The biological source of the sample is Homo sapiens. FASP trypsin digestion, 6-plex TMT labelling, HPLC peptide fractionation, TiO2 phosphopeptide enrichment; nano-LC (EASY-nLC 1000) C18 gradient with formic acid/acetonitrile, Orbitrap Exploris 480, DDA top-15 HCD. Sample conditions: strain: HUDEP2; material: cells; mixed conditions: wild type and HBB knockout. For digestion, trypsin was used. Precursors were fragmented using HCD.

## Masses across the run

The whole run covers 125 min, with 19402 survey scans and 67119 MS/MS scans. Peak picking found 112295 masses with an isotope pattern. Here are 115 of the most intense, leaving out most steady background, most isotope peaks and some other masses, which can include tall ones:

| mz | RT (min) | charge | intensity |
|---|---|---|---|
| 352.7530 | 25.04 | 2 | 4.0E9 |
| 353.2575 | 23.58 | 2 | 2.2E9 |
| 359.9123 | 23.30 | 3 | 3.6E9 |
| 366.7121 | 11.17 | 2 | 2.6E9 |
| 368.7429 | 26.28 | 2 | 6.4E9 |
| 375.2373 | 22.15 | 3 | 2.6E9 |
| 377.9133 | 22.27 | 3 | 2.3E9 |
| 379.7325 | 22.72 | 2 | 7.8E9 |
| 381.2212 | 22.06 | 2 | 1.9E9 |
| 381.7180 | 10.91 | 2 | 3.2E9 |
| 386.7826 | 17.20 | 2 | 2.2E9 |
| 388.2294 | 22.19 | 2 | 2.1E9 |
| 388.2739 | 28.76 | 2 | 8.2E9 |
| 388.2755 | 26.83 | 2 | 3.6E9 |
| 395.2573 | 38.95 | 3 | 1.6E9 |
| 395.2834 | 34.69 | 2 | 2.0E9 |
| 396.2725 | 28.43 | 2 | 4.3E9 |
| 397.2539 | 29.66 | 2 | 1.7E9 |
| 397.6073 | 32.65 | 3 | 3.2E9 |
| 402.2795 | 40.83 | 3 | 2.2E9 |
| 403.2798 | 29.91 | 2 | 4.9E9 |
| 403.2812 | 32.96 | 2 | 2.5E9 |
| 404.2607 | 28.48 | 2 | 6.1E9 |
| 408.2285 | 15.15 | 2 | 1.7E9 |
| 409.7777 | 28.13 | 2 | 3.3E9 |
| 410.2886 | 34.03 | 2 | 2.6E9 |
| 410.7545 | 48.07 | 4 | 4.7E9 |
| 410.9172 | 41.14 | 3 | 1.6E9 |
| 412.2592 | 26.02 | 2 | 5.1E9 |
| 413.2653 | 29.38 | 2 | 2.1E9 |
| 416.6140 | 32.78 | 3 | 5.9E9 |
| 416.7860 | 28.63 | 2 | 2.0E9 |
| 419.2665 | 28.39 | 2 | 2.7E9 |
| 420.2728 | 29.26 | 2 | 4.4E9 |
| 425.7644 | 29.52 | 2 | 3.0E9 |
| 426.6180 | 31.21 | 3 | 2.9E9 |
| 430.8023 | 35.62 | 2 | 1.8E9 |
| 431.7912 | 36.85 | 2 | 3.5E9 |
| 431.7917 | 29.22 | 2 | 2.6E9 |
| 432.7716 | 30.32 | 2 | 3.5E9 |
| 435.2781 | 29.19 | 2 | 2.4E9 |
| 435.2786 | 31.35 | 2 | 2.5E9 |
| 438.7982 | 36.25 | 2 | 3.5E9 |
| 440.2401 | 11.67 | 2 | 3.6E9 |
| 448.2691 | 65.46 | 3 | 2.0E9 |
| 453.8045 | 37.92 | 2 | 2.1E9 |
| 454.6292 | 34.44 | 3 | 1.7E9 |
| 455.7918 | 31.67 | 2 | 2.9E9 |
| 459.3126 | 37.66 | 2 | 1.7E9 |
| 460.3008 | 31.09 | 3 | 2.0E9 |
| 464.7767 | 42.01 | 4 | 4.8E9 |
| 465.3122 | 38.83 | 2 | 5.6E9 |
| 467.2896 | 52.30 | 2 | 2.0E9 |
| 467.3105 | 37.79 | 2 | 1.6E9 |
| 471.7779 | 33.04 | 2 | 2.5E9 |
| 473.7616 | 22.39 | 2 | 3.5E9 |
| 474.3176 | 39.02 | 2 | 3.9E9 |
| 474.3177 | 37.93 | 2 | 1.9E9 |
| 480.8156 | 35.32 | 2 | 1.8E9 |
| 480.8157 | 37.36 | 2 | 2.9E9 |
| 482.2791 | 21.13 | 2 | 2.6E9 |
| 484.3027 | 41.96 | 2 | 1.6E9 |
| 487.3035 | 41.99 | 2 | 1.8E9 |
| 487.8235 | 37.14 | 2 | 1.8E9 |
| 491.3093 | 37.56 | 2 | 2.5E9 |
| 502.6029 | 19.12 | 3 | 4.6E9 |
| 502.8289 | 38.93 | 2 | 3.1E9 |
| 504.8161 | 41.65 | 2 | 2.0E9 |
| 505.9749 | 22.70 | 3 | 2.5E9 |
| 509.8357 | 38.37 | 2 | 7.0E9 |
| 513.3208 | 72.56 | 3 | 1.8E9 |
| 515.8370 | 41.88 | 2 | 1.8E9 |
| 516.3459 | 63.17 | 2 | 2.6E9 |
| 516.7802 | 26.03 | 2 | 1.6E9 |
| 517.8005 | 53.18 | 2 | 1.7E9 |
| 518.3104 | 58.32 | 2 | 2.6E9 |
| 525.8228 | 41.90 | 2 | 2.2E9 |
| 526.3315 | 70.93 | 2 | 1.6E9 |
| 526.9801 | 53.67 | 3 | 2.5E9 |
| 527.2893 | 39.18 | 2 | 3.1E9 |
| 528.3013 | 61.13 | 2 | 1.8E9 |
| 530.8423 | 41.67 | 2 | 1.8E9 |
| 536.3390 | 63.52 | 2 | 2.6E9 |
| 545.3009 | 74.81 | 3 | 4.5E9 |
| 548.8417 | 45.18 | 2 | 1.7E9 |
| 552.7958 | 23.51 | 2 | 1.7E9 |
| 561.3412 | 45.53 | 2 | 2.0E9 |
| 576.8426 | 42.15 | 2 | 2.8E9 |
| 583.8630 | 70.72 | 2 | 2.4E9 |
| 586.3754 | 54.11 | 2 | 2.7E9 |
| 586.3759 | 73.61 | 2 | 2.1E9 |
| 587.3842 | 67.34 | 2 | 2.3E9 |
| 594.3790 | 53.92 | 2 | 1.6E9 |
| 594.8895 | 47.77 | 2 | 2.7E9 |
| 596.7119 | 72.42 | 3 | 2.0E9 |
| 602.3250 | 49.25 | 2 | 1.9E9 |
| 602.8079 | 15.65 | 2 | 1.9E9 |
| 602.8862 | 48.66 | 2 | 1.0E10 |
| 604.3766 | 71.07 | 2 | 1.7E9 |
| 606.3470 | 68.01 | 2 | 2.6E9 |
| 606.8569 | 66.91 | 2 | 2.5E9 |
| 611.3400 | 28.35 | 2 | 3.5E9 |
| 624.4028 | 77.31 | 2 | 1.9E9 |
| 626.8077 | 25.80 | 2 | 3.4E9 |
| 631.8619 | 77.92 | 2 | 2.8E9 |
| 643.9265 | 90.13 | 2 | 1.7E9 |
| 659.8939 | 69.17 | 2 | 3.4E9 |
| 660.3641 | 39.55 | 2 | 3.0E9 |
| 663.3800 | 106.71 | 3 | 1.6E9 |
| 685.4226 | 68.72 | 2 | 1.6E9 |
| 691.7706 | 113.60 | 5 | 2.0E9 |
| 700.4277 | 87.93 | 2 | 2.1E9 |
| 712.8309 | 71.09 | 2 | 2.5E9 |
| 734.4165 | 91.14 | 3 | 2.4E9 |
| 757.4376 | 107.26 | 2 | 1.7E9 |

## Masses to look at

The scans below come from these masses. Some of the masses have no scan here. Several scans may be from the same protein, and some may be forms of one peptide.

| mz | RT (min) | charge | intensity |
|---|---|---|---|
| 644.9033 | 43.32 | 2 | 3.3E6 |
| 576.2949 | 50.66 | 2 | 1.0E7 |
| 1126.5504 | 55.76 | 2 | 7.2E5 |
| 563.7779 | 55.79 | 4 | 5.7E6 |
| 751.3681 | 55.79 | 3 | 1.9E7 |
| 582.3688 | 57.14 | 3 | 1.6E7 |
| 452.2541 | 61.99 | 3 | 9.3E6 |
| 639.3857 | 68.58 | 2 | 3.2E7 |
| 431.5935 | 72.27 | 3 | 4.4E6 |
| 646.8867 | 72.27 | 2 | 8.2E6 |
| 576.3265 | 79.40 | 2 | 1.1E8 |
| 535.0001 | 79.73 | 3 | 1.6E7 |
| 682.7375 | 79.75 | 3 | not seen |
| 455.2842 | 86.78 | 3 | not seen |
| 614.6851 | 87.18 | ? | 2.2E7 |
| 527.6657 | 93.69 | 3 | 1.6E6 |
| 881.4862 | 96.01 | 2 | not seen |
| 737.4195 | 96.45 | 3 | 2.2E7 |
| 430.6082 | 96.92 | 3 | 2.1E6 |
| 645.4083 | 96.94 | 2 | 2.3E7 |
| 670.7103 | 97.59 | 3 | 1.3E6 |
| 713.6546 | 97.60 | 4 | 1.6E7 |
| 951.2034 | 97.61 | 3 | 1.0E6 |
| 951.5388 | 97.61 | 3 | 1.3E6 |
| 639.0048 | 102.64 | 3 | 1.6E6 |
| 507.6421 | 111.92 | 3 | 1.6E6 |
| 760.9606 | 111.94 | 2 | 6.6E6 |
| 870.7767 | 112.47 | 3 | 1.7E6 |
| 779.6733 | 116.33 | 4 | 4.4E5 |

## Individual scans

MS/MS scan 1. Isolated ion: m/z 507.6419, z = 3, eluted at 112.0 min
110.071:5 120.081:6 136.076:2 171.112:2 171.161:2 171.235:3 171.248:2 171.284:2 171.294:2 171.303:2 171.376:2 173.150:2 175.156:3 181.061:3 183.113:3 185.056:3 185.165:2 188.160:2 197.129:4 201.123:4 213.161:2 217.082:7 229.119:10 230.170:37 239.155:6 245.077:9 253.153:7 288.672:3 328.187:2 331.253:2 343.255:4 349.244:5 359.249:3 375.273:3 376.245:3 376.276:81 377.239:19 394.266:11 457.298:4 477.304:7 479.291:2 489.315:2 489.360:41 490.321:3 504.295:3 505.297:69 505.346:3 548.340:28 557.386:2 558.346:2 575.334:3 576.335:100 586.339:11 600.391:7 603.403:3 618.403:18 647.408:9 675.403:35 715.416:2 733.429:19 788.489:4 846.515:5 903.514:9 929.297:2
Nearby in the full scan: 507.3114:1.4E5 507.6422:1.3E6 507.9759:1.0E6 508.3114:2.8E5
Matches:
- (tmt)-FQAVLDELK(tmt): 0.99
Protein: Transcription initiation factor TFIID subunit 7 (TAF7, Q15545)
Fragment assignments: 120.081 [immonium F], 171.112 [int AV], 185.165 [int VL-CO], 201.123 [int LD-CO], 213.161 [int VL], 217.082 [int DE-CO], 229.119 [int LD], 230.170 [intact tag], 245.077 [int DE], 328.187 [int VLD], 349.244 [a1], 359.249 [y1-NH3], 376.276 [y1], 377.239 [b1], 477.304 [a2], 489.360 [y2], 505.297 [b2], 548.340 [a3], 576.335 [b3], 600.391 [y3-H2O], 618.403 [y3], 647.408 [a4], 675.403 [b4], 715.416 [y4-H2O], 733.429 [y4], 788.489 [b5], 846.515 [y5], 903.514 [b6]

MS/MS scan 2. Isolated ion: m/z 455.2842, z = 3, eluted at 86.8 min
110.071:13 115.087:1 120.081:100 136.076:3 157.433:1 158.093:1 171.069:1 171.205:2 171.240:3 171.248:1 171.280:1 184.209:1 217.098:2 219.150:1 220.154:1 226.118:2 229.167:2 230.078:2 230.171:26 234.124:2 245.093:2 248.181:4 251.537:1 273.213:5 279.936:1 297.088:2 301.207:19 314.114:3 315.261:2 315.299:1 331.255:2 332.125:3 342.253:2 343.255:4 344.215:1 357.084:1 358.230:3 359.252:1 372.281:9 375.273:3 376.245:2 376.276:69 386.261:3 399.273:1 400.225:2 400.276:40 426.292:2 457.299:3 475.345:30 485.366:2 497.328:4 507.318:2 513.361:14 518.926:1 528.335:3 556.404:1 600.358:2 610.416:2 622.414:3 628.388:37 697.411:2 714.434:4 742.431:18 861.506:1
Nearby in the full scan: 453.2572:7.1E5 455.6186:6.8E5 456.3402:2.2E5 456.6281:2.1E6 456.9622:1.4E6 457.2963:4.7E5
Matches:
- (tmt)-AVIDNFVK(tmt): 0.99
Protein: Probable ATP-dependent RNA helicase DDX43 (DDX43, Q9NXZ2)
Fragment assignments: 120.081 [immonium F], 230.078 [int DN], 230.171 [intact tag], 273.213 [a1], 301.207 [b1], 359.252 [y1-NH3], 372.281 [a2], 376.276 [y1], 400.276 [b2], 475.345 [y2], 485.366 [a3], 513.361 [b3], 622.414 [y3], 628.388 [b4], 714.434 [a5], 742.431 [b5]

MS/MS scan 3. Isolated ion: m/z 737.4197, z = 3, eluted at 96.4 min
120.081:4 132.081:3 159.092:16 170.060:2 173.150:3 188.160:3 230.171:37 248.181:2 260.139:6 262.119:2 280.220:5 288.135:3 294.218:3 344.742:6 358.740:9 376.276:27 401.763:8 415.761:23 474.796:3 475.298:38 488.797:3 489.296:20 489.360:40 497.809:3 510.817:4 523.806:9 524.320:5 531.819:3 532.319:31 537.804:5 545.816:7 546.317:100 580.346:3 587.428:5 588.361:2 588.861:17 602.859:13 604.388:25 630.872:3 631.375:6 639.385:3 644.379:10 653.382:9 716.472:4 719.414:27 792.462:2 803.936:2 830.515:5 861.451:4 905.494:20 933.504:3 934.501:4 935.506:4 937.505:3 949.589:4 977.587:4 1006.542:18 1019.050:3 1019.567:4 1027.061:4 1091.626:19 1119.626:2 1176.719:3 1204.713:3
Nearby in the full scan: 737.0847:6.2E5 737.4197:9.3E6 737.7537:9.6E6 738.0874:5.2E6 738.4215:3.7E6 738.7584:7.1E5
Matches:
- (tmt)-K(tmt)ENFNITWDDLK(tmt): 0.99
Protein: Probable ATP-dependent RNA helicase DDX43 (DDX43, Q9NXZ2)
Fragment assignments: 120.081 [immonium F], 159.092 [immonium W], 230.171 [intact tag], 260.139 [int TW-CO], 262.119 [int NF], 288.135 [int TW], 294.218 [b1 2+], 358.740 [b2 2+], 376.276 [y1], 415.761 [b3 2+], 489.296 [b4 2+], 489.360 [y2], 537.804 [b5-NH3 2+], 546.317 [b5 2+], 587.428 [b1], 602.859 [b6 2+], 604.388 [y3], 644.379 [b7-H2O 2+], 653.382 [b7 2+], 716.472 [b2], 719.414 [y4], 803.936 [b9 2+], 830.515 [b3], 861.451 [b10 2+], 905.494 [y5], 949.589 [a4], 977.587 [b4], 1006.542 [y6], 1091.626 [b5], 1119.626 [y7], 1176.719 [a6], 1204.713 [b6]

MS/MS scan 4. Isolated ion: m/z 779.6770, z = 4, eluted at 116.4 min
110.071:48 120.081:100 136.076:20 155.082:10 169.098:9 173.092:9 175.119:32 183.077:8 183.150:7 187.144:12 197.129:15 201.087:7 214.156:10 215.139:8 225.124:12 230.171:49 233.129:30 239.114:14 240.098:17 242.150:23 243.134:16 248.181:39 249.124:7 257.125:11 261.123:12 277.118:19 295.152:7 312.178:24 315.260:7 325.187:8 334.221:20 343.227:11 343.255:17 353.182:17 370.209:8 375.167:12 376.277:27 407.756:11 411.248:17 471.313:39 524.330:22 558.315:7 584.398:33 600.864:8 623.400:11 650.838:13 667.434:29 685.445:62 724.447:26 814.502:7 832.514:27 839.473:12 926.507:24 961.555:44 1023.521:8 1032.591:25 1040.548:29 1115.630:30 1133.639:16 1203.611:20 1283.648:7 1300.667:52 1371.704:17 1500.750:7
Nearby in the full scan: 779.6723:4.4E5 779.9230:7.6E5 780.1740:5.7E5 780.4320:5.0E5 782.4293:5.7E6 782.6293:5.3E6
Matches:
- (tmt)-IQLTFEATLQQLEAPYNSDTVLVHR: 0.90
Protein: Lysine-specific histone demethylase 1A (KDM1A, O60341)
Fragment assignments: 110.071 [immonium H], 120.081 [immonium F], 136.076 [immonium Y], 155.082 [int AT-H2O], 169.098 [int AP], 173.092 [int AT], 175.119 [y1], 183.077 [int EA-H2O], 187.144 [int LT-CO], 197.129 [int LT-H2O], 201.087 [int EA], 214.156 [int QL-CO], 215.139 [int LT], 225.124 [int LE-H2O], 230.171 [intact tag], 233.129 [int PY-CO], 242.150 [int QL], 243.134 [int LE], 249.124 [int TF], 257.125 [int QQ], 261.123 [int PY], 277.118 [int FE], 295.152 [y2-NH3], 312.178 [y2], 315.260 [a1], 343.255 [b1], 370.209 [int LQQ], 375.167 [int PYN], 411.248 [y3], 471.313 [b2], 524.330 [y4], 584.398 [b3], 623.400 [y5], 650.838 [y11 2+], 667.434 [b4-H2O], 685.445 [b4], 724.447 [y6], 814.502 [b5-H2O], 832.514 [b5], 839.473 [y7], 926.507 [y8], 961.555 [b6], 1023.521 [y9-NH3], 1032.591 [b7], 1040.548 [y9], 1115.630 [b8-H2O], 1133.639 [b8], 1203.611 [y10], 1283.648 [y11-NH3], 1300.667 [y11], 1371.704 [y12], 1500.750 [y13]

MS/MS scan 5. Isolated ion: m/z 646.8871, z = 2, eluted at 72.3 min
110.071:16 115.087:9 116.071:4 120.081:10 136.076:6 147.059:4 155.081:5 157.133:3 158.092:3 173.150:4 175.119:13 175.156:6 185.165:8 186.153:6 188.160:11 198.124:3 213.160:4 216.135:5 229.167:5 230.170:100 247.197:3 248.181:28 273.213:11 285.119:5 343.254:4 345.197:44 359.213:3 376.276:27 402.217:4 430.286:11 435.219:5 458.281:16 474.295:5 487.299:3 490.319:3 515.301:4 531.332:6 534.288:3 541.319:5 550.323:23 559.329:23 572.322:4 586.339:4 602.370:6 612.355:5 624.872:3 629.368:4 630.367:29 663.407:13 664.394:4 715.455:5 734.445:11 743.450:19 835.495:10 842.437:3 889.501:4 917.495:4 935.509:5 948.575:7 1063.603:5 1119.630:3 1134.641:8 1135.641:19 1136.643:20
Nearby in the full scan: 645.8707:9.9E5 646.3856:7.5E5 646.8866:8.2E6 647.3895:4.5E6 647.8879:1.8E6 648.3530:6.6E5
Matches:
- [+229.1629]-DLTALC[+71.0371]K[+229.1629]: 0.90
Protein: Lysine-specific histone demethylase 1A (KDM1A, O60341)
Fragment assignments: 230.170 [intact tag], 345.197 [b1], 359.213 [y4-NH3 2+], 376.276 [y1], 430.286 [a2], 458.281 [b2], 531.332 [a3], 541.319 [b3-H2O], 550.323 [y2], 559.329 [b3], 602.370 [a4], 612.355 [b4-H2O], 630.367 [b4], 663.407 [y3], 715.455 [a5], 734.445 [y4], 743.450 [b5], 835.495 [y5], 889.501 [a6], 917.495 [b6], 948.575 [y6]

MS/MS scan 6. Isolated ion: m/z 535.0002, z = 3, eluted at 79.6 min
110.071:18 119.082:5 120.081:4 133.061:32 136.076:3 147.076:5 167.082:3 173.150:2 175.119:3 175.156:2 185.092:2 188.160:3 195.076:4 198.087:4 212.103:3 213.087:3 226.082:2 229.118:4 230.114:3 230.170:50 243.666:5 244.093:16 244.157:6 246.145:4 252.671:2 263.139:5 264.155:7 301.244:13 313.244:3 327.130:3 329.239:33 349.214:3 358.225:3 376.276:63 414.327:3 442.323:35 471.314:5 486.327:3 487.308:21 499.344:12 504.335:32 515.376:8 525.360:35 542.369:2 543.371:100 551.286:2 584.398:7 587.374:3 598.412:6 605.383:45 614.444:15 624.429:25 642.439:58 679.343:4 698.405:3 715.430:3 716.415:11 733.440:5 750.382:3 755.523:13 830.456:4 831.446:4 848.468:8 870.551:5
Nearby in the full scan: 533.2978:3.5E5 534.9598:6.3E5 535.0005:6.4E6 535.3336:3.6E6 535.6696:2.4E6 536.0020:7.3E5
Matches:
- (tmt)-VLTVIN(deam)QTQK(tmt): 0.99
Protein: Large ribosomal subunit protein uL29 (RPL35, P42766)
Fragment assignments: 212.103 [int QT-H2O], 229.118 [int IN(deam)], 230.114 [int QT], 230.170 [intact tag], 244.093 [int N(deam)Q], 244.157 [y2-NH3 2+], 252.671 [y2 2+], 301.244 [a1], 329.239 [b1], 376.276 [y1], 414.327 [a2], 442.323 [b2], 486.327 [y2-H2O], 487.308 [y2-NH3], 504.335 [y2], 515.376 [a3], 525.360 [b3-H2O], 543.371 [b3], 587.374 [y3-H2O], 605.383 [y3], 614.444 [a4], 624.429 [b4-H2O], 642.439 [b4], 715.430 [y4-H2O], 716.415 [y4-NH3], 733.440 [y4], 755.523 [b5], 830.456 [y5-H2O], 831.446 [y5-NH3], 848.468 [y5], 870.551 [b6]

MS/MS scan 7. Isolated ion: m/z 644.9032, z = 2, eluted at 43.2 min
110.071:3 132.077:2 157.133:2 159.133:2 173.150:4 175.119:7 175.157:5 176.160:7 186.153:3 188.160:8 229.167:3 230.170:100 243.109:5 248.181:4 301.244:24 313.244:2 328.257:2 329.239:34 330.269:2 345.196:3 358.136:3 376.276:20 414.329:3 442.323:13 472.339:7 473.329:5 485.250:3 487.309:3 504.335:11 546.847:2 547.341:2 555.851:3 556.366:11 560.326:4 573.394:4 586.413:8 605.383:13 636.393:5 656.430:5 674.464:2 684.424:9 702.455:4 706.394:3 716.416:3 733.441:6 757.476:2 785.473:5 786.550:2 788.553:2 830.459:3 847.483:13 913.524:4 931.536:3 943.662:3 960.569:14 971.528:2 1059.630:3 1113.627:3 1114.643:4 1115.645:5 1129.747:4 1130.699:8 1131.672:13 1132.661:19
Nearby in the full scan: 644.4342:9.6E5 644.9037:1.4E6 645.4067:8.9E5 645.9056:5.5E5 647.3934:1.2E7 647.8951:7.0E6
Against scan 6, the neutral mass is about 314.19 Da lighter. Recurring here: scan 6's b1, b2, y1, y2, y3 and y4. Moved by the same mass: scan 6's b6 to 556.366 (b3 here).
Matches:
- (tmt)-VINQTQK(tmt): 0.99
Protein: Large ribosomal subunit protein uL29 (RPL35, P42766)
Fragment assignments: 230.170 [intact tag], 301.244 [a1], 329.239 [b1], 376.276 [y1], 414.329 [a2], 442.323 [b2], 487.309 [y2-NH3], 504.335 [y2], 556.366 [b3], 605.383 [y3], 636.393 [p-NH3 2+], 656.430 [a4], 684.424 [b4], 716.416 [y4-NH3], 733.441 [y4], 757.476 [a5], 785.473 [b5], 830.459 [y5-NH3], 847.483 [y5], 913.524 [b6], 960.569 [y6]

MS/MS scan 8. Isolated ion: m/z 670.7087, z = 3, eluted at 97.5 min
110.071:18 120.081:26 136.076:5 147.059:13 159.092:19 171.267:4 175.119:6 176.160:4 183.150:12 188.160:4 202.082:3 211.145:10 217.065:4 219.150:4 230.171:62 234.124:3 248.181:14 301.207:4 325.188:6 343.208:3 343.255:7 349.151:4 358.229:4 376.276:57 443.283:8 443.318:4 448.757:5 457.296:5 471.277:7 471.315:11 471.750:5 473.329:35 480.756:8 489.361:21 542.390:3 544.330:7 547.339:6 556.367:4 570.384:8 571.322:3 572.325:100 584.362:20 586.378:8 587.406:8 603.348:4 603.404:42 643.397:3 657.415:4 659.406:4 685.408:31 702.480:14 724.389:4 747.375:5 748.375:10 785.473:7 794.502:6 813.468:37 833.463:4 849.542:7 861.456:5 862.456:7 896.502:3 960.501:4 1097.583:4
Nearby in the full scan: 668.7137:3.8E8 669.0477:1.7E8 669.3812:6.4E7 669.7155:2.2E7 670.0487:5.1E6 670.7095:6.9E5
Matches:
- (tmt)-LNDLQM(ox)SNFVNLK(tmt): 0.99
Protein: Probable ATP-dependent RNA helicase DDX43 (DDX43, Q9NXZ2)
Fragment assignments: 120.081 [immonium F], 202.082 [int SN], 230.171 [intact tag], 343.255 [b1], 349.151 [int SNF], 376.276 [y1], 457.296 [b2], 489.361 [y2], 544.330 [a3], 572.325 [b3], 586.378 [y3-NH3], 603.404 [y3], 657.415 [a4], 685.408 [b4], 785.473 [a5], 813.468 [b5], 849.542 [y5], 896.502 [b6-CH4SO], 960.501 [b6], 1097.583 [b8-CH4SO]

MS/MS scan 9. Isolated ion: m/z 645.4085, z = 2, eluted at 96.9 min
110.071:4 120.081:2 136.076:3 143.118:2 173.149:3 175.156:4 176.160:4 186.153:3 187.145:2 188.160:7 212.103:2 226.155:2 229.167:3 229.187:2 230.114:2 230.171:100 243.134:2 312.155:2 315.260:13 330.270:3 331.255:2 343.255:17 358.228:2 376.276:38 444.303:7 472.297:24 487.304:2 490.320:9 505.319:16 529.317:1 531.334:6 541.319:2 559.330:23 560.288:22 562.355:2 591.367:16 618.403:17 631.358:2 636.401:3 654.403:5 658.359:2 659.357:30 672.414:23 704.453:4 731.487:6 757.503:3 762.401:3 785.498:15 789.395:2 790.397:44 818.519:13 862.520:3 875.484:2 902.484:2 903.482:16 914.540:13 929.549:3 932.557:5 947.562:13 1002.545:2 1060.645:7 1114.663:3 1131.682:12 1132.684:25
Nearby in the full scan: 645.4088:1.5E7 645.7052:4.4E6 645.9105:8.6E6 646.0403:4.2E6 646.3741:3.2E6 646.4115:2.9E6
Matches:
- (tmt)-LESLLEK(tmt): 0.99
Protein: Transcription initiation factor TFIID subunit 7 (TAF7, Q15545) (or a close relative)
Fragment assignments: 230.171 [intact tag], 243.134 [int LE], 315.260 [a1], 343.255 [b1], 376.276 [y1], 444.303 [a2], 472.297 [b2], 487.304 [y2-H2O], 505.319 [y2], 531.334 [a3], 541.319 [b3-H2O], 559.330 [b3], 618.403 [y3], 636.401 [p-H2O 2+], 654.403 [b4-H2O], 672.414 [b4], 731.487 [y4], 757.503 [a5], 785.498 [b5], 818.519 [y5], 914.540 [b6], 929.549 [y6-H2O], 947.562 [y6]
Likely also present: (tmt)-QSDVMIVAGTLTNK(tmt) [z=3] - 490.320 [y2], 560.288 [b3], 591.367 [y3], 659.357 [b4], 704.453 [y4], 790.397 [b5], 862.520 [y6], 903.482 [b6], 1002.545 [b7]

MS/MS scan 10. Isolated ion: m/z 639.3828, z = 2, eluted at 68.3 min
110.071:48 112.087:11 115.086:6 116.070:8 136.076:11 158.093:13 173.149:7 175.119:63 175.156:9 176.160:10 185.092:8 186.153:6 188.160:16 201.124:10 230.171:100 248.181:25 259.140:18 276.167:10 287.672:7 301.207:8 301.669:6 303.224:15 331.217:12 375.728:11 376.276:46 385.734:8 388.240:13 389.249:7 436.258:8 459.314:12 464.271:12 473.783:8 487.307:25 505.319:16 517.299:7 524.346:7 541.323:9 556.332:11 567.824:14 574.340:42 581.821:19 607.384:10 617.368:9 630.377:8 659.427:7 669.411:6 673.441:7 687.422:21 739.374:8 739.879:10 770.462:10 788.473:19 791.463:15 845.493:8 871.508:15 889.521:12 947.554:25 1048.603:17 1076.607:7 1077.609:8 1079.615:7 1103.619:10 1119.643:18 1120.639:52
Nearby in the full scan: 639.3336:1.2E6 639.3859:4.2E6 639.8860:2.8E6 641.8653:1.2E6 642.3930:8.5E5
Matches:
- (tmt)-TGVSITTLTR: 0.99
Protein: Probable ATP-dependent RNA helicase DDX43 (DDX43, Q9NXZ2)
Fragment assignments: 112.087 [immonium R-NH3], 158.093 [y1-NH3], 175.119 [y1], 230.171 [intact tag], 259.140 [y2-NH3], 276.167 [y2], 303.224 [a1], 331.217 [b1], 388.240 [b2], 389.249 [y3], 459.314 [a3], 487.307 [b3], 556.332 [b4-H2O], 574.340 [b4], 630.377 [p-H2O 2+], 659.427 [a5], 669.411 [b5-H2O], 687.422 [b5], 770.462 [b6-H2O], 788.473 [b6], 791.463 [y7], 871.508 [b7-H2O], 889.521 [b7], 947.554 [y9]

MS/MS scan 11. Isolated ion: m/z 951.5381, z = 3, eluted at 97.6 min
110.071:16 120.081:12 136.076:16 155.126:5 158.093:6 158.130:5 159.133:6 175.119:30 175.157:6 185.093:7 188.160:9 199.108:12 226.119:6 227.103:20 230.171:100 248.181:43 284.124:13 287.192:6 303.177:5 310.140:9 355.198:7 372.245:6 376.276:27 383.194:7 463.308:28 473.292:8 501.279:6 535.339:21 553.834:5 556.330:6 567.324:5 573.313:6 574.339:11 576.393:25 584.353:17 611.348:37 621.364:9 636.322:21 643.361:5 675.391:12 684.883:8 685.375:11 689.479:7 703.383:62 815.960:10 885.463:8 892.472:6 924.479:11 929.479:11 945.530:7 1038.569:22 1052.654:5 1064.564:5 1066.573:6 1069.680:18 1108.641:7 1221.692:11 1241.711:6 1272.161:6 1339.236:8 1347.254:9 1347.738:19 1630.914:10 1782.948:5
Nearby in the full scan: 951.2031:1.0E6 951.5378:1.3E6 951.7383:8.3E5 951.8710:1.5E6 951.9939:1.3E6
Matches:
- (tmt)-GFSDK(tmt)LDFLEGDQK(tmt)PLAQR selected as M+1: 0.99
Protein: Probable rRNA-processing protein EBP2 (EBNA1BP2, Q99848)
Fragment assignments: 120.081 [immonium F], 158.093 [y1-NH3], 175.119 [y1], 230.171 [intact tag], 287.192 [b1], 303.177 [y2], 535.339 [y7 2+], 553.834 [b6 2+], 567.324 [y5-NH3], 584.353 [y5], 611.348 [b7 2+], 621.364 [y9 2+], 636.322 [b4], 684.883 [b8 2+], 815.960 [y12 2+], 945.530 [p-NH3 3+], 1052.654 [y7-NH3], 1069.680 [y7], 1108.641 [y15 2+], 1221.692 [b7], 1241.711 [y9], 1339.236 [b18 2+], 1630.914 [y12], 1782.948 [b12]

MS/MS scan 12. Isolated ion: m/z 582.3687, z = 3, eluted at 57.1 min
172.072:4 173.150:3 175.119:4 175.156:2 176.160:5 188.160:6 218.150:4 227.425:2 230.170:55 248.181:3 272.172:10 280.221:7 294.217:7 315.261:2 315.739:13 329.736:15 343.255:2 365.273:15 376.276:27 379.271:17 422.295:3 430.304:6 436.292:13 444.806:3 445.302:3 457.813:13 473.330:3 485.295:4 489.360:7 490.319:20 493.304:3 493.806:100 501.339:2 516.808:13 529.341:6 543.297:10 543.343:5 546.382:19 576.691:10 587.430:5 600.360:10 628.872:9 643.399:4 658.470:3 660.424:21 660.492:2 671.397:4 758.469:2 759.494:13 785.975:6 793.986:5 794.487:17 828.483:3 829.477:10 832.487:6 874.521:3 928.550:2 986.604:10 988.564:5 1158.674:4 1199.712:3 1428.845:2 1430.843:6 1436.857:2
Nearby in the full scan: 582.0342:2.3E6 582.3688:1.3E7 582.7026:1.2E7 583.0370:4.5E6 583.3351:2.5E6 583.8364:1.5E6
Matches:
- (tmt)-K(tmt)AVNDVNGLK(tmt): 0.99
Protein: Probable rRNA-processing protein EBP2 (EBNA1BP2, Q99848)
Fragment assignments: 172.072 [int NG], 230.170 [intact tag], 294.217 [b1 2+], 329.736 [b2 2+], 376.276 [y1], 379.271 [b3 2+], 436.292 [b4 2+], 485.295 [b5-NH3 2+], 489.360 [y2], 493.806 [b5 2+], 543.343 [b6 2+], 546.382 [y3], 576.691 [p-NH3 3+], 587.430 [b1], 600.360 [b7 2+], 628.872 [b8 2+], 643.399 [y4-NH3], 658.470 [b2], 660.424 [y4], 759.494 [y5], 874.521 [y6], 986.604 [b5], 988.564 [y7], 1158.674 [y9], 1199.712 [b7]

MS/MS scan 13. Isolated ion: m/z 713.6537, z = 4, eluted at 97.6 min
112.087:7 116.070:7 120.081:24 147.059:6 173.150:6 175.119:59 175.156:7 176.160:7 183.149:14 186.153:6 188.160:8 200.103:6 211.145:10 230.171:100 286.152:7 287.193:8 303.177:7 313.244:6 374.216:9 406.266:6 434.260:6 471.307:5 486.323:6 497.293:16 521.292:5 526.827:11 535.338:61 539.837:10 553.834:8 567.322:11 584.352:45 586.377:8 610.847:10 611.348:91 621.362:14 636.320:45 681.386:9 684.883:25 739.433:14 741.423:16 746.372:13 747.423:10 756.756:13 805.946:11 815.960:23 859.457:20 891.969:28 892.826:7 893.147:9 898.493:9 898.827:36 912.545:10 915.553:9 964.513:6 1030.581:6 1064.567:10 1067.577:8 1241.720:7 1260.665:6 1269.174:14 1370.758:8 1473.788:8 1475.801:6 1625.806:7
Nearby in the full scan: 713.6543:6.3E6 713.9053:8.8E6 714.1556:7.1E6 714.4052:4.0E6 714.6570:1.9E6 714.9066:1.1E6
Matches:
- (tmt)-GFSDK(tmt)LDFLEGDQK(tmt)PLAQR: 0.99
Protein: Probable rRNA-processing protein EBP2 (EBNA1BP2, Q99848)
Fragment assignments: 112.087 [immonium R-NH3], 120.081 [immonium F], 175.119 [y1], 183.149 [int PL-CO], 200.103 [int AQ], 211.145 [int PL], 230.171 [intact tag], 286.152 [y2-NH3], 287.193 [b1], 303.177 [y2], 374.216 [y3], 406.266 [a2], 434.260 [b2], 471.307 [y6 2+], 486.323 [int QK(tmt)], 497.293 [b5 2+], 521.292 [b3], 526.827 [y7-NH3 2+], 535.338 [y7 2+], 553.834 [b6 2+], 567.322 [y5-NH3], 584.352 [y5], 586.377 [int DK(tmt)L], 611.348 [b7 2+], 621.362 [y9 2+], 636.320 [b4], 684.883 [b8 2+], 739.433 [y15 3+], 741.423 [b9 2+], 756.756 [b14 3+], 805.946 [b10 2+], 815.960 [y12 2+], 891.969 [b12 2+], 1241.720 [y9], 1370.758 [y10]

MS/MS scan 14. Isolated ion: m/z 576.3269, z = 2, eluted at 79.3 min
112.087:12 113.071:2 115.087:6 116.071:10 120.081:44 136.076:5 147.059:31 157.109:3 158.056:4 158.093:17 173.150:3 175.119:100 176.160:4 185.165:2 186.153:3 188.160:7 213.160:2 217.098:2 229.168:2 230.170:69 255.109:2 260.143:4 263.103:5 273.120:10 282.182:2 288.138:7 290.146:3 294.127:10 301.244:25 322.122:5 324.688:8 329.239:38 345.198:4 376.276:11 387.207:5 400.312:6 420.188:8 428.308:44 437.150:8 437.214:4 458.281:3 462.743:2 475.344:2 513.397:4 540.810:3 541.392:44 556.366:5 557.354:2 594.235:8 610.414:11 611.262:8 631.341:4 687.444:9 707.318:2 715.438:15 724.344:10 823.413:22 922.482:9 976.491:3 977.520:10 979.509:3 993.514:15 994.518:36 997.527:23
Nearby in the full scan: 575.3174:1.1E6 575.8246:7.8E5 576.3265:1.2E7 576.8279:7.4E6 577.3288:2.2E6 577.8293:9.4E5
Matches:
- [+229.1629]-VVLC[+71.0371]FDR: 0.90
Protein: Lysine-specific histone demethylase 1A (KDM1A, O60341)
Fragment assignments: 112.087 [immonium R-NH3], 120.081 [immonium F], 157.109 [y1-H2O], 158.093 [y1-NH3], 175.119 [y1], 185.165 [int VL-CO], 213.160 [int VL], 230.170 [intact tag], 260.143 [int LC[+71.0371]-CO], 263.103 [int FD], 273.120 [y2-NH3], 288.138 [int LC[+71.0371]], 290.146 [y2], 294.127 [int C[+71.0371]F-CO], 301.244 [a1], 322.122 [int C[+71.0371]F], 329.239 [b1], 387.207 [int VLC[+71.0371]], 400.312 [a2], 420.188 [y3-NH3], 428.308 [b2], 437.150 [int C[+71.0371]FD], 437.214 [y3], 513.397 [a3], 541.392 [b3], 594.235 [y4-NH3], 611.262 [y4], 687.444 [a4], 707.318 [y5-NH3], 715.438 [b4], 724.344 [y5], 823.413 [y6]

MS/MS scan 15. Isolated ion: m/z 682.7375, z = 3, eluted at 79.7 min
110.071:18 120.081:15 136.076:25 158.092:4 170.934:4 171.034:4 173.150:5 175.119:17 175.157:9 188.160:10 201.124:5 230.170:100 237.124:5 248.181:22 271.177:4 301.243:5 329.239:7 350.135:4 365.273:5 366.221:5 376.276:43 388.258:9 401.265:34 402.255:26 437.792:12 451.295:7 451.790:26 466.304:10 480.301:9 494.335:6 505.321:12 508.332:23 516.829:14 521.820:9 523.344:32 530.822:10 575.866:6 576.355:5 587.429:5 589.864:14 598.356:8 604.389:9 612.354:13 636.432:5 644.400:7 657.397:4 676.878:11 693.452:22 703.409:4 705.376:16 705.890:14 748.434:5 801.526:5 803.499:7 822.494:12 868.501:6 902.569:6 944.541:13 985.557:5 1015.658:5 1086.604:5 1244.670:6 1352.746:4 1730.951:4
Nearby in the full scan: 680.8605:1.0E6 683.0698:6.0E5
Matches:
- (tmt)-K(tmt)SEVLYYTVEK(tmt): 0.90
Protein: Inositol hexakisphosphate kinase 2 (IP6K2, Q9UHH9)
Fragment assignments: 136.076 [immonium Y], 230.170 [intact tag], 376.276 [y1], 402.255 [b3 2+], 451.790 [b4 2+], 505.321 [y2], 508.332 [b5 2+], 587.429 [b1], 589.864 [b6 2+], 604.389 [y3], 803.499 [b3], 868.501 [y5], 902.569 [b4], 1015.658 [b5]

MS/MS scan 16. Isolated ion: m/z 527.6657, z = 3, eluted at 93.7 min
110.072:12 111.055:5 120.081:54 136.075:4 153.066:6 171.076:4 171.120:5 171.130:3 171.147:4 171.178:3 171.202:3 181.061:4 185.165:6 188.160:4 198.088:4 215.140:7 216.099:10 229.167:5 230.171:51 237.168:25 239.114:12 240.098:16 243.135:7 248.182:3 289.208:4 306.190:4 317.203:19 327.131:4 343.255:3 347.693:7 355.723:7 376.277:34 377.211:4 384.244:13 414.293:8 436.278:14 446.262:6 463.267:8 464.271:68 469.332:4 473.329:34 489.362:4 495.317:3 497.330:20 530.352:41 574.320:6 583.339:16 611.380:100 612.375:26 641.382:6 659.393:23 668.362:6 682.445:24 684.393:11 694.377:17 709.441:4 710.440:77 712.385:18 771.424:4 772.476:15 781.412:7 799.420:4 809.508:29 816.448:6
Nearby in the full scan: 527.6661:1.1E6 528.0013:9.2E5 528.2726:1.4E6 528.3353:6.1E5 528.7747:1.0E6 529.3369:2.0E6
Matches:
- (tmt)-PGLNVVLEGPK(tmt): 0.99
Protein: Probable rRNA-processing protein EBP2 (EBNA1BP2, Q99848)
Fragment assignments: 215.140 [int LE-CO], 230.171 [intact tag], 237.168 [y2 2+], 243.135 [int LE], 376.277 [y1], 384.244 [b2], 436.278 [y6 2+], 469.332 [a3], 473.329 [y2], 497.330 [b3], 530.352 [y3], 641.382 [y4-H2O], 659.393 [y4], 682.445 [a5], 710.440 [b5], 772.476 [y5], 809.508 [b6]

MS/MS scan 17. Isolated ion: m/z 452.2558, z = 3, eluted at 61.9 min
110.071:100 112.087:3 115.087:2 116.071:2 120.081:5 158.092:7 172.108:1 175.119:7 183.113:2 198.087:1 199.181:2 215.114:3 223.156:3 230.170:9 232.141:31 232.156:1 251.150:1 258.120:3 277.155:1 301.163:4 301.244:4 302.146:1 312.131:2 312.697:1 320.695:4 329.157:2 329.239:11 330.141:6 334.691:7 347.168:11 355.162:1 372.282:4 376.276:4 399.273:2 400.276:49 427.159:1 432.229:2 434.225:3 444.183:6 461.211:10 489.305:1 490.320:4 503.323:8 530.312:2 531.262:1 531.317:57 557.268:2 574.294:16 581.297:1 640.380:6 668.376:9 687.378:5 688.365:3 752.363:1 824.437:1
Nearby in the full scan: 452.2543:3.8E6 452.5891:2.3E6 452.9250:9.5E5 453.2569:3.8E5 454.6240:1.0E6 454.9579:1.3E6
Matches:
- (tmt)-M(ox)GFGNLNK(tmt): 0.90
Protein: Lysine-specific histone demethylase 1A (KDM1A, O60341)
Fragment assignments: 120.081 [immonium F], 230.170 [intact tag], 376.276 [y1], 434.225 [b2], 490.320 [y2], 581.297 [b3], 688.365 [b5-CH4SO], 752.363 [b5]

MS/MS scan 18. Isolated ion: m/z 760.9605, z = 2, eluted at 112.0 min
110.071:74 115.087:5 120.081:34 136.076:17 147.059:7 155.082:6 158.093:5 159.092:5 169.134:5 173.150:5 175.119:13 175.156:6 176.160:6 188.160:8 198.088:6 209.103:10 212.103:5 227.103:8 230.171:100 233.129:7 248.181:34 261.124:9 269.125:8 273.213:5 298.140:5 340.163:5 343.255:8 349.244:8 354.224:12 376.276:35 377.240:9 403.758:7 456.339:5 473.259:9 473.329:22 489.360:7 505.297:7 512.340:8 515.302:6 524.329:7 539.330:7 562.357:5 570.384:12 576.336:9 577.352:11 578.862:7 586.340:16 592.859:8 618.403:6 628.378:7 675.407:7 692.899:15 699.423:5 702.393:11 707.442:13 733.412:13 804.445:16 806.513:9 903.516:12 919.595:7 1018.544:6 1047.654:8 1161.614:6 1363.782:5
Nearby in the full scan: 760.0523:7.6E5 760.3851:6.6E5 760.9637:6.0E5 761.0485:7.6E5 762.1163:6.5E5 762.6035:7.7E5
The same neutral mass as scan 1, in a different charge state and at about the same time. Recurring here: scan 1's b1, b2, b3, b4, b6, y1, y2 and y3.
Matches:
- (tmt)-FQAVLDELK(tmt): 0.99
Protein: Transcription initiation factor TFIID subunit 7 (TAF7, Q15545)
Fragment assignments: 120.081 [immonium F], 230.171 [intact tag], 349.244 [a1], 376.276 [y1], 377.240 [b1], 489.360 [y2], 505.297 [b2], 576.336 [b3], 618.403 [y3], 675.407 [b4], 903.516 [b6]
Likely also present: (tmt)-QDLFAVDTQVGTVTSLTAGGSGGSWK(tmt) [z=4] - 473.259 [b2], 562.357 [y2], 586.340 [b3], 733.412 [b4], 804.445 [b5], 1018.544 [b7]

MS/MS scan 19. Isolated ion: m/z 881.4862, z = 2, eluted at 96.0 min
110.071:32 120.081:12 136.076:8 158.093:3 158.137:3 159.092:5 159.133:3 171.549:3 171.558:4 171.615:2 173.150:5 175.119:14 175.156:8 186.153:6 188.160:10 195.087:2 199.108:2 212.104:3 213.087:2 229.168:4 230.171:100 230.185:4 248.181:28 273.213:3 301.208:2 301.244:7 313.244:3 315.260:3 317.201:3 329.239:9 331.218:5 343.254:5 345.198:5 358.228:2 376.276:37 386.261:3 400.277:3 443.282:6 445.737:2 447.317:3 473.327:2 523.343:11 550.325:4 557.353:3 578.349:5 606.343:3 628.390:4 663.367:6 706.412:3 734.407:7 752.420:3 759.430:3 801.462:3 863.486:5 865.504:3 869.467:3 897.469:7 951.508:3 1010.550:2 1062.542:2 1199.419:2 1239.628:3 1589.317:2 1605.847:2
Matches:
- (tmt)-VNYGAYINDFK(tmt): 0.99
Protein: Beta-galactosidase (GLB1, P16278)
Fragment assignments: 120.081 [immonium F], 136.076 [immonium Y], 230.171 [intact tag], 301.244 [a1], 329.239 [b1], 376.276 [y1], 443.282 [b2], 523.343 [y2], 578.349 [a3], 606.343 [b3], 663.367 [b4], 706.412 [a5], 734.407 [b5], 752.420 [y4], 865.504 [y5], 897.469 [b6], 1010.550 [b7], 1239.628 [b9]

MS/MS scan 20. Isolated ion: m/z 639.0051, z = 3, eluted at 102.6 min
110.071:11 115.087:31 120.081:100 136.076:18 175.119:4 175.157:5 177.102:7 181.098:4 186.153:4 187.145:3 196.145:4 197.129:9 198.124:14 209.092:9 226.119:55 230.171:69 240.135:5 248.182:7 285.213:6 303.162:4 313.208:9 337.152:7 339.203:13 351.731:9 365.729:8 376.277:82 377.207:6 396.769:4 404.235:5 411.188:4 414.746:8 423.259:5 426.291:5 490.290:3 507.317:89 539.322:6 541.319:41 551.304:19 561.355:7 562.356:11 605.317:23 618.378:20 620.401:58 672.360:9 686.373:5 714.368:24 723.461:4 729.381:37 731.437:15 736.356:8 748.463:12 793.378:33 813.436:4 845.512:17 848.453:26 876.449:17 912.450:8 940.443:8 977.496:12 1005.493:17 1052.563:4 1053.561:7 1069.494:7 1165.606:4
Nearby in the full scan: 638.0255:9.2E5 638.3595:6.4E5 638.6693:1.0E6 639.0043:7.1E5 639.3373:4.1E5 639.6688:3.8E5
Matches:
- (tmt)-M(ox)LDMGFEPQIMK(tmt) selected as M+1: 0.99
Protein: Probable ATP-dependent RNA helicase DDX43 (DDX43, Q9NXZ2)
Fragment assignments: 120.081 [immonium F], 198.124 [int PQ-CO], 226.119 [int PQ], 230.171 [intact tag], 339.203 [int PQI], 376.277 [y1], 377.207 [b1], 414.746 [y5-NH3 2+], 423.259 [y5 2+], 426.291 [b2-CH4SO], 490.290 [b2], 507.317 [y2], 541.319 [b3-CH4SO], 605.317 [b3], 620.401 [y3], 672.360 [b4-CH4SO], 729.381 [b5-CH4SO], 731.437 [y4-NH3], 736.356 [b4], 748.463 [y4], 793.378 [b5], 845.512 [y5], 876.449 [b6-CH4SO], 912.450 [a6], 940.443 [b6], 1005.493 [b7-CH4SO], 1069.494 [b7]

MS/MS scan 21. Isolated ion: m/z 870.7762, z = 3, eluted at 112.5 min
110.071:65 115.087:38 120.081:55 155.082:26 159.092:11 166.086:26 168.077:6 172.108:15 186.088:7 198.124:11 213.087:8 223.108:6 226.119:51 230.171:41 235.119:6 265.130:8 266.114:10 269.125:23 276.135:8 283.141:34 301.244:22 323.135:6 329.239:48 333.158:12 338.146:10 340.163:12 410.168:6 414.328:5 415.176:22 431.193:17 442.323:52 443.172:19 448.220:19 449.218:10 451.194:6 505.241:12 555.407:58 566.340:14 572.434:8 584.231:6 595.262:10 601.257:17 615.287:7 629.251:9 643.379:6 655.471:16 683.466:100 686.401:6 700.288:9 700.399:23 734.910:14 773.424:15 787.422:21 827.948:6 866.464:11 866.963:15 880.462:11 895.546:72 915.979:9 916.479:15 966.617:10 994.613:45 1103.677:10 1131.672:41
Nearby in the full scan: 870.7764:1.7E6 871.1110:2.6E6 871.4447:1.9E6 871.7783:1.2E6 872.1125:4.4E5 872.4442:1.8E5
Matches:
- [+229.1629]-VILQPDVHPGNC[+71.0371]WAFQGPQGF: 0.90
Protein: SUN domain-containing protein 2 (SUN2, Q9UH99)
Fragment assignments: 110.071 [immonium H], 120.081 [immonium F], 155.082 [int PG], 159.092 [immonium W], 166.086 [y1], 186.088 [int QG], 198.124 [int QP-CO], 213.087 [int PD], 223.108 [y2], 226.119 [int QP], 230.171 [intact tag], 235.119 [int HP], 269.125 [int PGN], 276.135 [int FQ], 283.141 [int QGP], 301.244 [a1], 329.239 [b1], 333.158 [y3-H2O], 340.163 [int GPQG], 414.328 [a2], 431.193 [y4-NH3], 442.323 [b2], 443.172 [int PGNC[+71.0371]], 448.220 [y4], 449.218 [int PDVH], 505.241 [y5], 555.407 [b3], 566.340 [b8 2+], 629.251 [int PGNC[+71.0371]W], 643.379 [b10 2+], 655.471 [a4], 683.466 [b4], 700.288 [int PGNC[+71.0371]WA], 700.399 [b11 2+], 787.422 [b12 2+], 880.462 [b13 2+], 895.546 [b6], 915.979 [b14 2+], 916.479 [b14 2+ isotope], 966.617 [a7], 994.613 [b7], 1103.677 [a8], 1131.672 [b8]

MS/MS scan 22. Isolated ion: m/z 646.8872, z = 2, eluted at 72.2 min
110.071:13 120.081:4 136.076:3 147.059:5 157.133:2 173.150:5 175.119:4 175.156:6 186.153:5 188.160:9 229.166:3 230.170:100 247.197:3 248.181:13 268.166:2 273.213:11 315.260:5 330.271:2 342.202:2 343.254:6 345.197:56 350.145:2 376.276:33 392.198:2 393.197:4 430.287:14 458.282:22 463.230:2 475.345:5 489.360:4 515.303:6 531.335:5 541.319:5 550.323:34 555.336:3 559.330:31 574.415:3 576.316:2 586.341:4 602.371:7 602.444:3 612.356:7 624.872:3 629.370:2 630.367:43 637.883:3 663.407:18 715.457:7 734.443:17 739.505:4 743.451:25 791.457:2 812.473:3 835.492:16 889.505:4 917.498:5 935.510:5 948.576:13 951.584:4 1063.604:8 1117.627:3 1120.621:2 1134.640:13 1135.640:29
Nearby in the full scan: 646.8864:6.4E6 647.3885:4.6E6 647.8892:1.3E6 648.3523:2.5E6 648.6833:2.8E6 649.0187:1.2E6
The same precursor as scan 5 and at about the same time. The peaks in common include scan 5's b5, b6, y1, y2, y3, y4, y5 and y6.
Matches:
- [+229.1629]-DLTALC[+71.0371]K[+229.1629]: 0.90
Protein: Lysine-specific histone demethylase 1A (KDM1A, O60341)
Fragment assignments: 230.170 [intact tag], 345.197 [b1], 376.276 [y1], 430.287 [a2], 458.282 [b2], 531.335 [a3], 541.319 [b3-H2O], 550.323 [y2], 559.330 [b3], 602.371 [a4], 612.356 [b4-H2O], 630.367 [b4], 637.883 [p-H2O 2+], 663.407 [y3], 715.457 [a5], 734.443 [y4], 743.451 [b5], 835.492 [y5], 889.505 [a6], 917.498 [b6], 948.576 [y6]

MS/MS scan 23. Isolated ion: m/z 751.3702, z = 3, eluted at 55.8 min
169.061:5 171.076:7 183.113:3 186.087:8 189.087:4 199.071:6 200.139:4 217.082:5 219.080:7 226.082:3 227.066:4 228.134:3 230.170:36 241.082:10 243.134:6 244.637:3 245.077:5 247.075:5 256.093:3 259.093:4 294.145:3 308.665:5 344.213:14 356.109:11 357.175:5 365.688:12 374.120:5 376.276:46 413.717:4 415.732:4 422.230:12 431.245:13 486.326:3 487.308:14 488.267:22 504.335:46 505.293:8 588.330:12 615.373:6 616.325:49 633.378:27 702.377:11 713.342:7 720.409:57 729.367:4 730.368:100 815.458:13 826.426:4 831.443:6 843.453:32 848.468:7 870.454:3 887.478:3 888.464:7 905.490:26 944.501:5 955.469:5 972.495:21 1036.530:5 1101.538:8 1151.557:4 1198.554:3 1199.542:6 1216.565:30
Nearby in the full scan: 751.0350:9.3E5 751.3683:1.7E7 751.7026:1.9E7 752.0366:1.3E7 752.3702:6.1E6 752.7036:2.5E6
Matches:
- (tmt)-NSGQNLEEDMGQSEQK(tmt): 0.99
Protein: GrpE protein homolog 1, mitochondrial (GRPEL1, Q9HAV7)
Fragment assignments: 186.087 [int GQ], 189.087 [int SE-CO], 199.071 [int SE-H2O], 200.139 [int NL-CO], 217.082 [int SE], 219.080 [int DM-CO], 227.066 [int ED-H2O], 228.134 [int NL], 230.170 [intact tag], 241.082 [int EE-H2O], 243.134 [int LE], 245.077 [int ED], 247.075 [int DM], 259.093 [int EE], 344.213 [b1], 356.109 [int EED-H2O], 357.175 [int NLE], 374.120 [int EED], 376.276 [y1], 415.732 [y5-H2O 2+], 431.245 [b2], 486.326 [y2-H2O], 487.308 [y2-NH3], 488.267 [b3], 504.335 [y2], 588.330 [a4], 615.373 [y3-H2O], 616.325 [b4], 633.378 [y3], 702.377 [a5], 713.342 [b5-NH3], 720.409 [y4], 730.368 [b5], 815.458 [a6], 826.426 [b6-NH3], 831.443 [y5-NH3], 843.453 [b6], 848.468 [y5], 887.478 [y6-H2O], 888.464 [y6-NH3], 905.490 [y6], 944.501 [a7], 955.469 [b7-NH3], 972.495 [b7], 1036.530 [y7], 1101.538 [b8], 1151.557 [y8], 1198.554 [b9-H2O], 1199.542 [b9-NH3], 1216.565 [b9]

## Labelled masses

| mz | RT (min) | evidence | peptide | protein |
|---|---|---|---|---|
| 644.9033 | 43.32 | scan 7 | (tmt)-VINQTQK(tmt) | RPL35 |
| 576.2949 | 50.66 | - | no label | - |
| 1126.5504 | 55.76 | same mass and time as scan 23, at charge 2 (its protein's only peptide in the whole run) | (tmt)-NSGQNLEEDMGQSEQK(tmt) | GRPEL1 (rests on one peptide) |
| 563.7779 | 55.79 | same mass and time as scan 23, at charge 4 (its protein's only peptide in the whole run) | (tmt)-NSGQNLEEDMGQSEQK(tmt) | GRPEL1 (rests on one peptide) |
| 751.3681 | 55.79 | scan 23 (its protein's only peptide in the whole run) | (tmt)-NSGQNLEEDMGQSEQK(tmt) | GRPEL1 (rests on one peptide) |
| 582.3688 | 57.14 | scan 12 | (tmt)-K(tmt)AVNDVNGLK(tmt) | EBNA1BP2 |
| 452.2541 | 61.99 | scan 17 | (tmt)-M(ox)GFGNLNK(tmt) | KDM1A |
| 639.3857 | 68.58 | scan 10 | (tmt)-TGVSITTLTR | DDX43 |
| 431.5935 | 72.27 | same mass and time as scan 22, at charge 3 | [+229.1629]-DLTALC[+71.0371]K[+229.1629] | KDM1A |
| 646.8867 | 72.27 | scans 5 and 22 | [+229.1629]-DLTALC[+71.0371]K[+229.1629] | KDM1A |
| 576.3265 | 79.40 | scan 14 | [+229.1629]-VVLC[+71.0371]FDR | KDM1A |
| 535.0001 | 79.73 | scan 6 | (tmt)-VLTVIN(deam)QTQK(tmt) | RPL35 |
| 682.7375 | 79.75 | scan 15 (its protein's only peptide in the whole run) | (tmt)-K(tmt)SEVLYYTVEK(tmt) | IP6K2 (rests on one peptide) |
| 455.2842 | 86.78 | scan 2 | (tmt)-AVIDNFVK(tmt) | DDX43 |
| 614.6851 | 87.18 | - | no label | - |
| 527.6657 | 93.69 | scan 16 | (tmt)-PGLNVVLEGPK(tmt) | EBNA1BP2 |
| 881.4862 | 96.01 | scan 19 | (tmt)-VNYGAYINDFK(tmt) | GLB1 |
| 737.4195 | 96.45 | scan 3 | (tmt)-K(tmt)ENFNITWDDLK(tmt) | DDX43 |
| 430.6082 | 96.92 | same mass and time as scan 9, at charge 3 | (tmt)-LESLLEK(tmt) | TAF7 (or a close relative) |
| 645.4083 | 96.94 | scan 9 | (tmt)-LESLLEK(tmt) | TAF7 (or a close relative) |
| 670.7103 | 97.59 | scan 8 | (tmt)-LNDLQM(ox)SNFVNLK(tmt) | DDX43 |
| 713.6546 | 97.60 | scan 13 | (tmt)-GFSDK(tmt)LDFLEGDQK(tmt)PLAQR | EBNA1BP2 |
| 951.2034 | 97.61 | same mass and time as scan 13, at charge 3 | (tmt)-GFSDK(tmt)LDFLEGDQK(tmt)PLAQR | EBNA1BP2 |
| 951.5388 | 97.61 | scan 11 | (tmt)-GFSDK(tmt)LDFLEGDQK(tmt)PLAQR selected as M+1 | EBNA1BP2 |
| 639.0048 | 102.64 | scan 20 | (tmt)-M(ox)LDMGFEPQIMK(tmt) selected as M+1 | DDX43 |
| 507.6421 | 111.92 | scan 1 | (tmt)-FQAVLDELK(tmt) | TAF7 |
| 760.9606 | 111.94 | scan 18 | (tmt)-FQAVLDELK(tmt) | TAF7 |
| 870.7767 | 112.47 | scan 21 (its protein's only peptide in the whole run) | [+229.1629]-VILQPDVHPGNC[+71.0371]WAFQGPQGF | SUN2 (rests on one peptide) |
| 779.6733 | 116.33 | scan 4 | (tmt)-IQLTFEATLQQLEAPYNSDTVLVHR | KDM1A |

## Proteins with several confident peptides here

- Scans 1, 9 and 18: 2 peptides of Transcription initiation factor TFIID subunit 7 (TAF7, Q15545). These scans cover residues 318-326 and 343-349 of its 349 residues. 1 of the peptides could also come from a close relative.
- Scans 2, 3, 8, 10 and 20: 5 peptides of Probable ATP-dependent RNA helicase DDX43 (DDX43, Q9NXZ2). These scans cover residues 126-133, 218-229, 376-388, 401-412 and 584-593 of its 648 residues.
- Scans 4, 5, 14, 17 and 22: 4 peptides of Lysine-specific histone demethylase 1A (KDM1A, O60341). These scans cover residues 227-251, 486-492 and 654-668 of its 852 residues.
- Scans 6 and 7: 2 peptides of Large ribosomal subunit protein uL29 (RPL35, P42766). These scans cover residues 57-66 of its 123 residues.
- Scans 11, 12, 13 and 16: 3 peptides of Probable rRNA-processing protein EBP2 (EBNA1BP2, Q99848). These scans cover residues 34-54 and 205-223 of its 306 residues.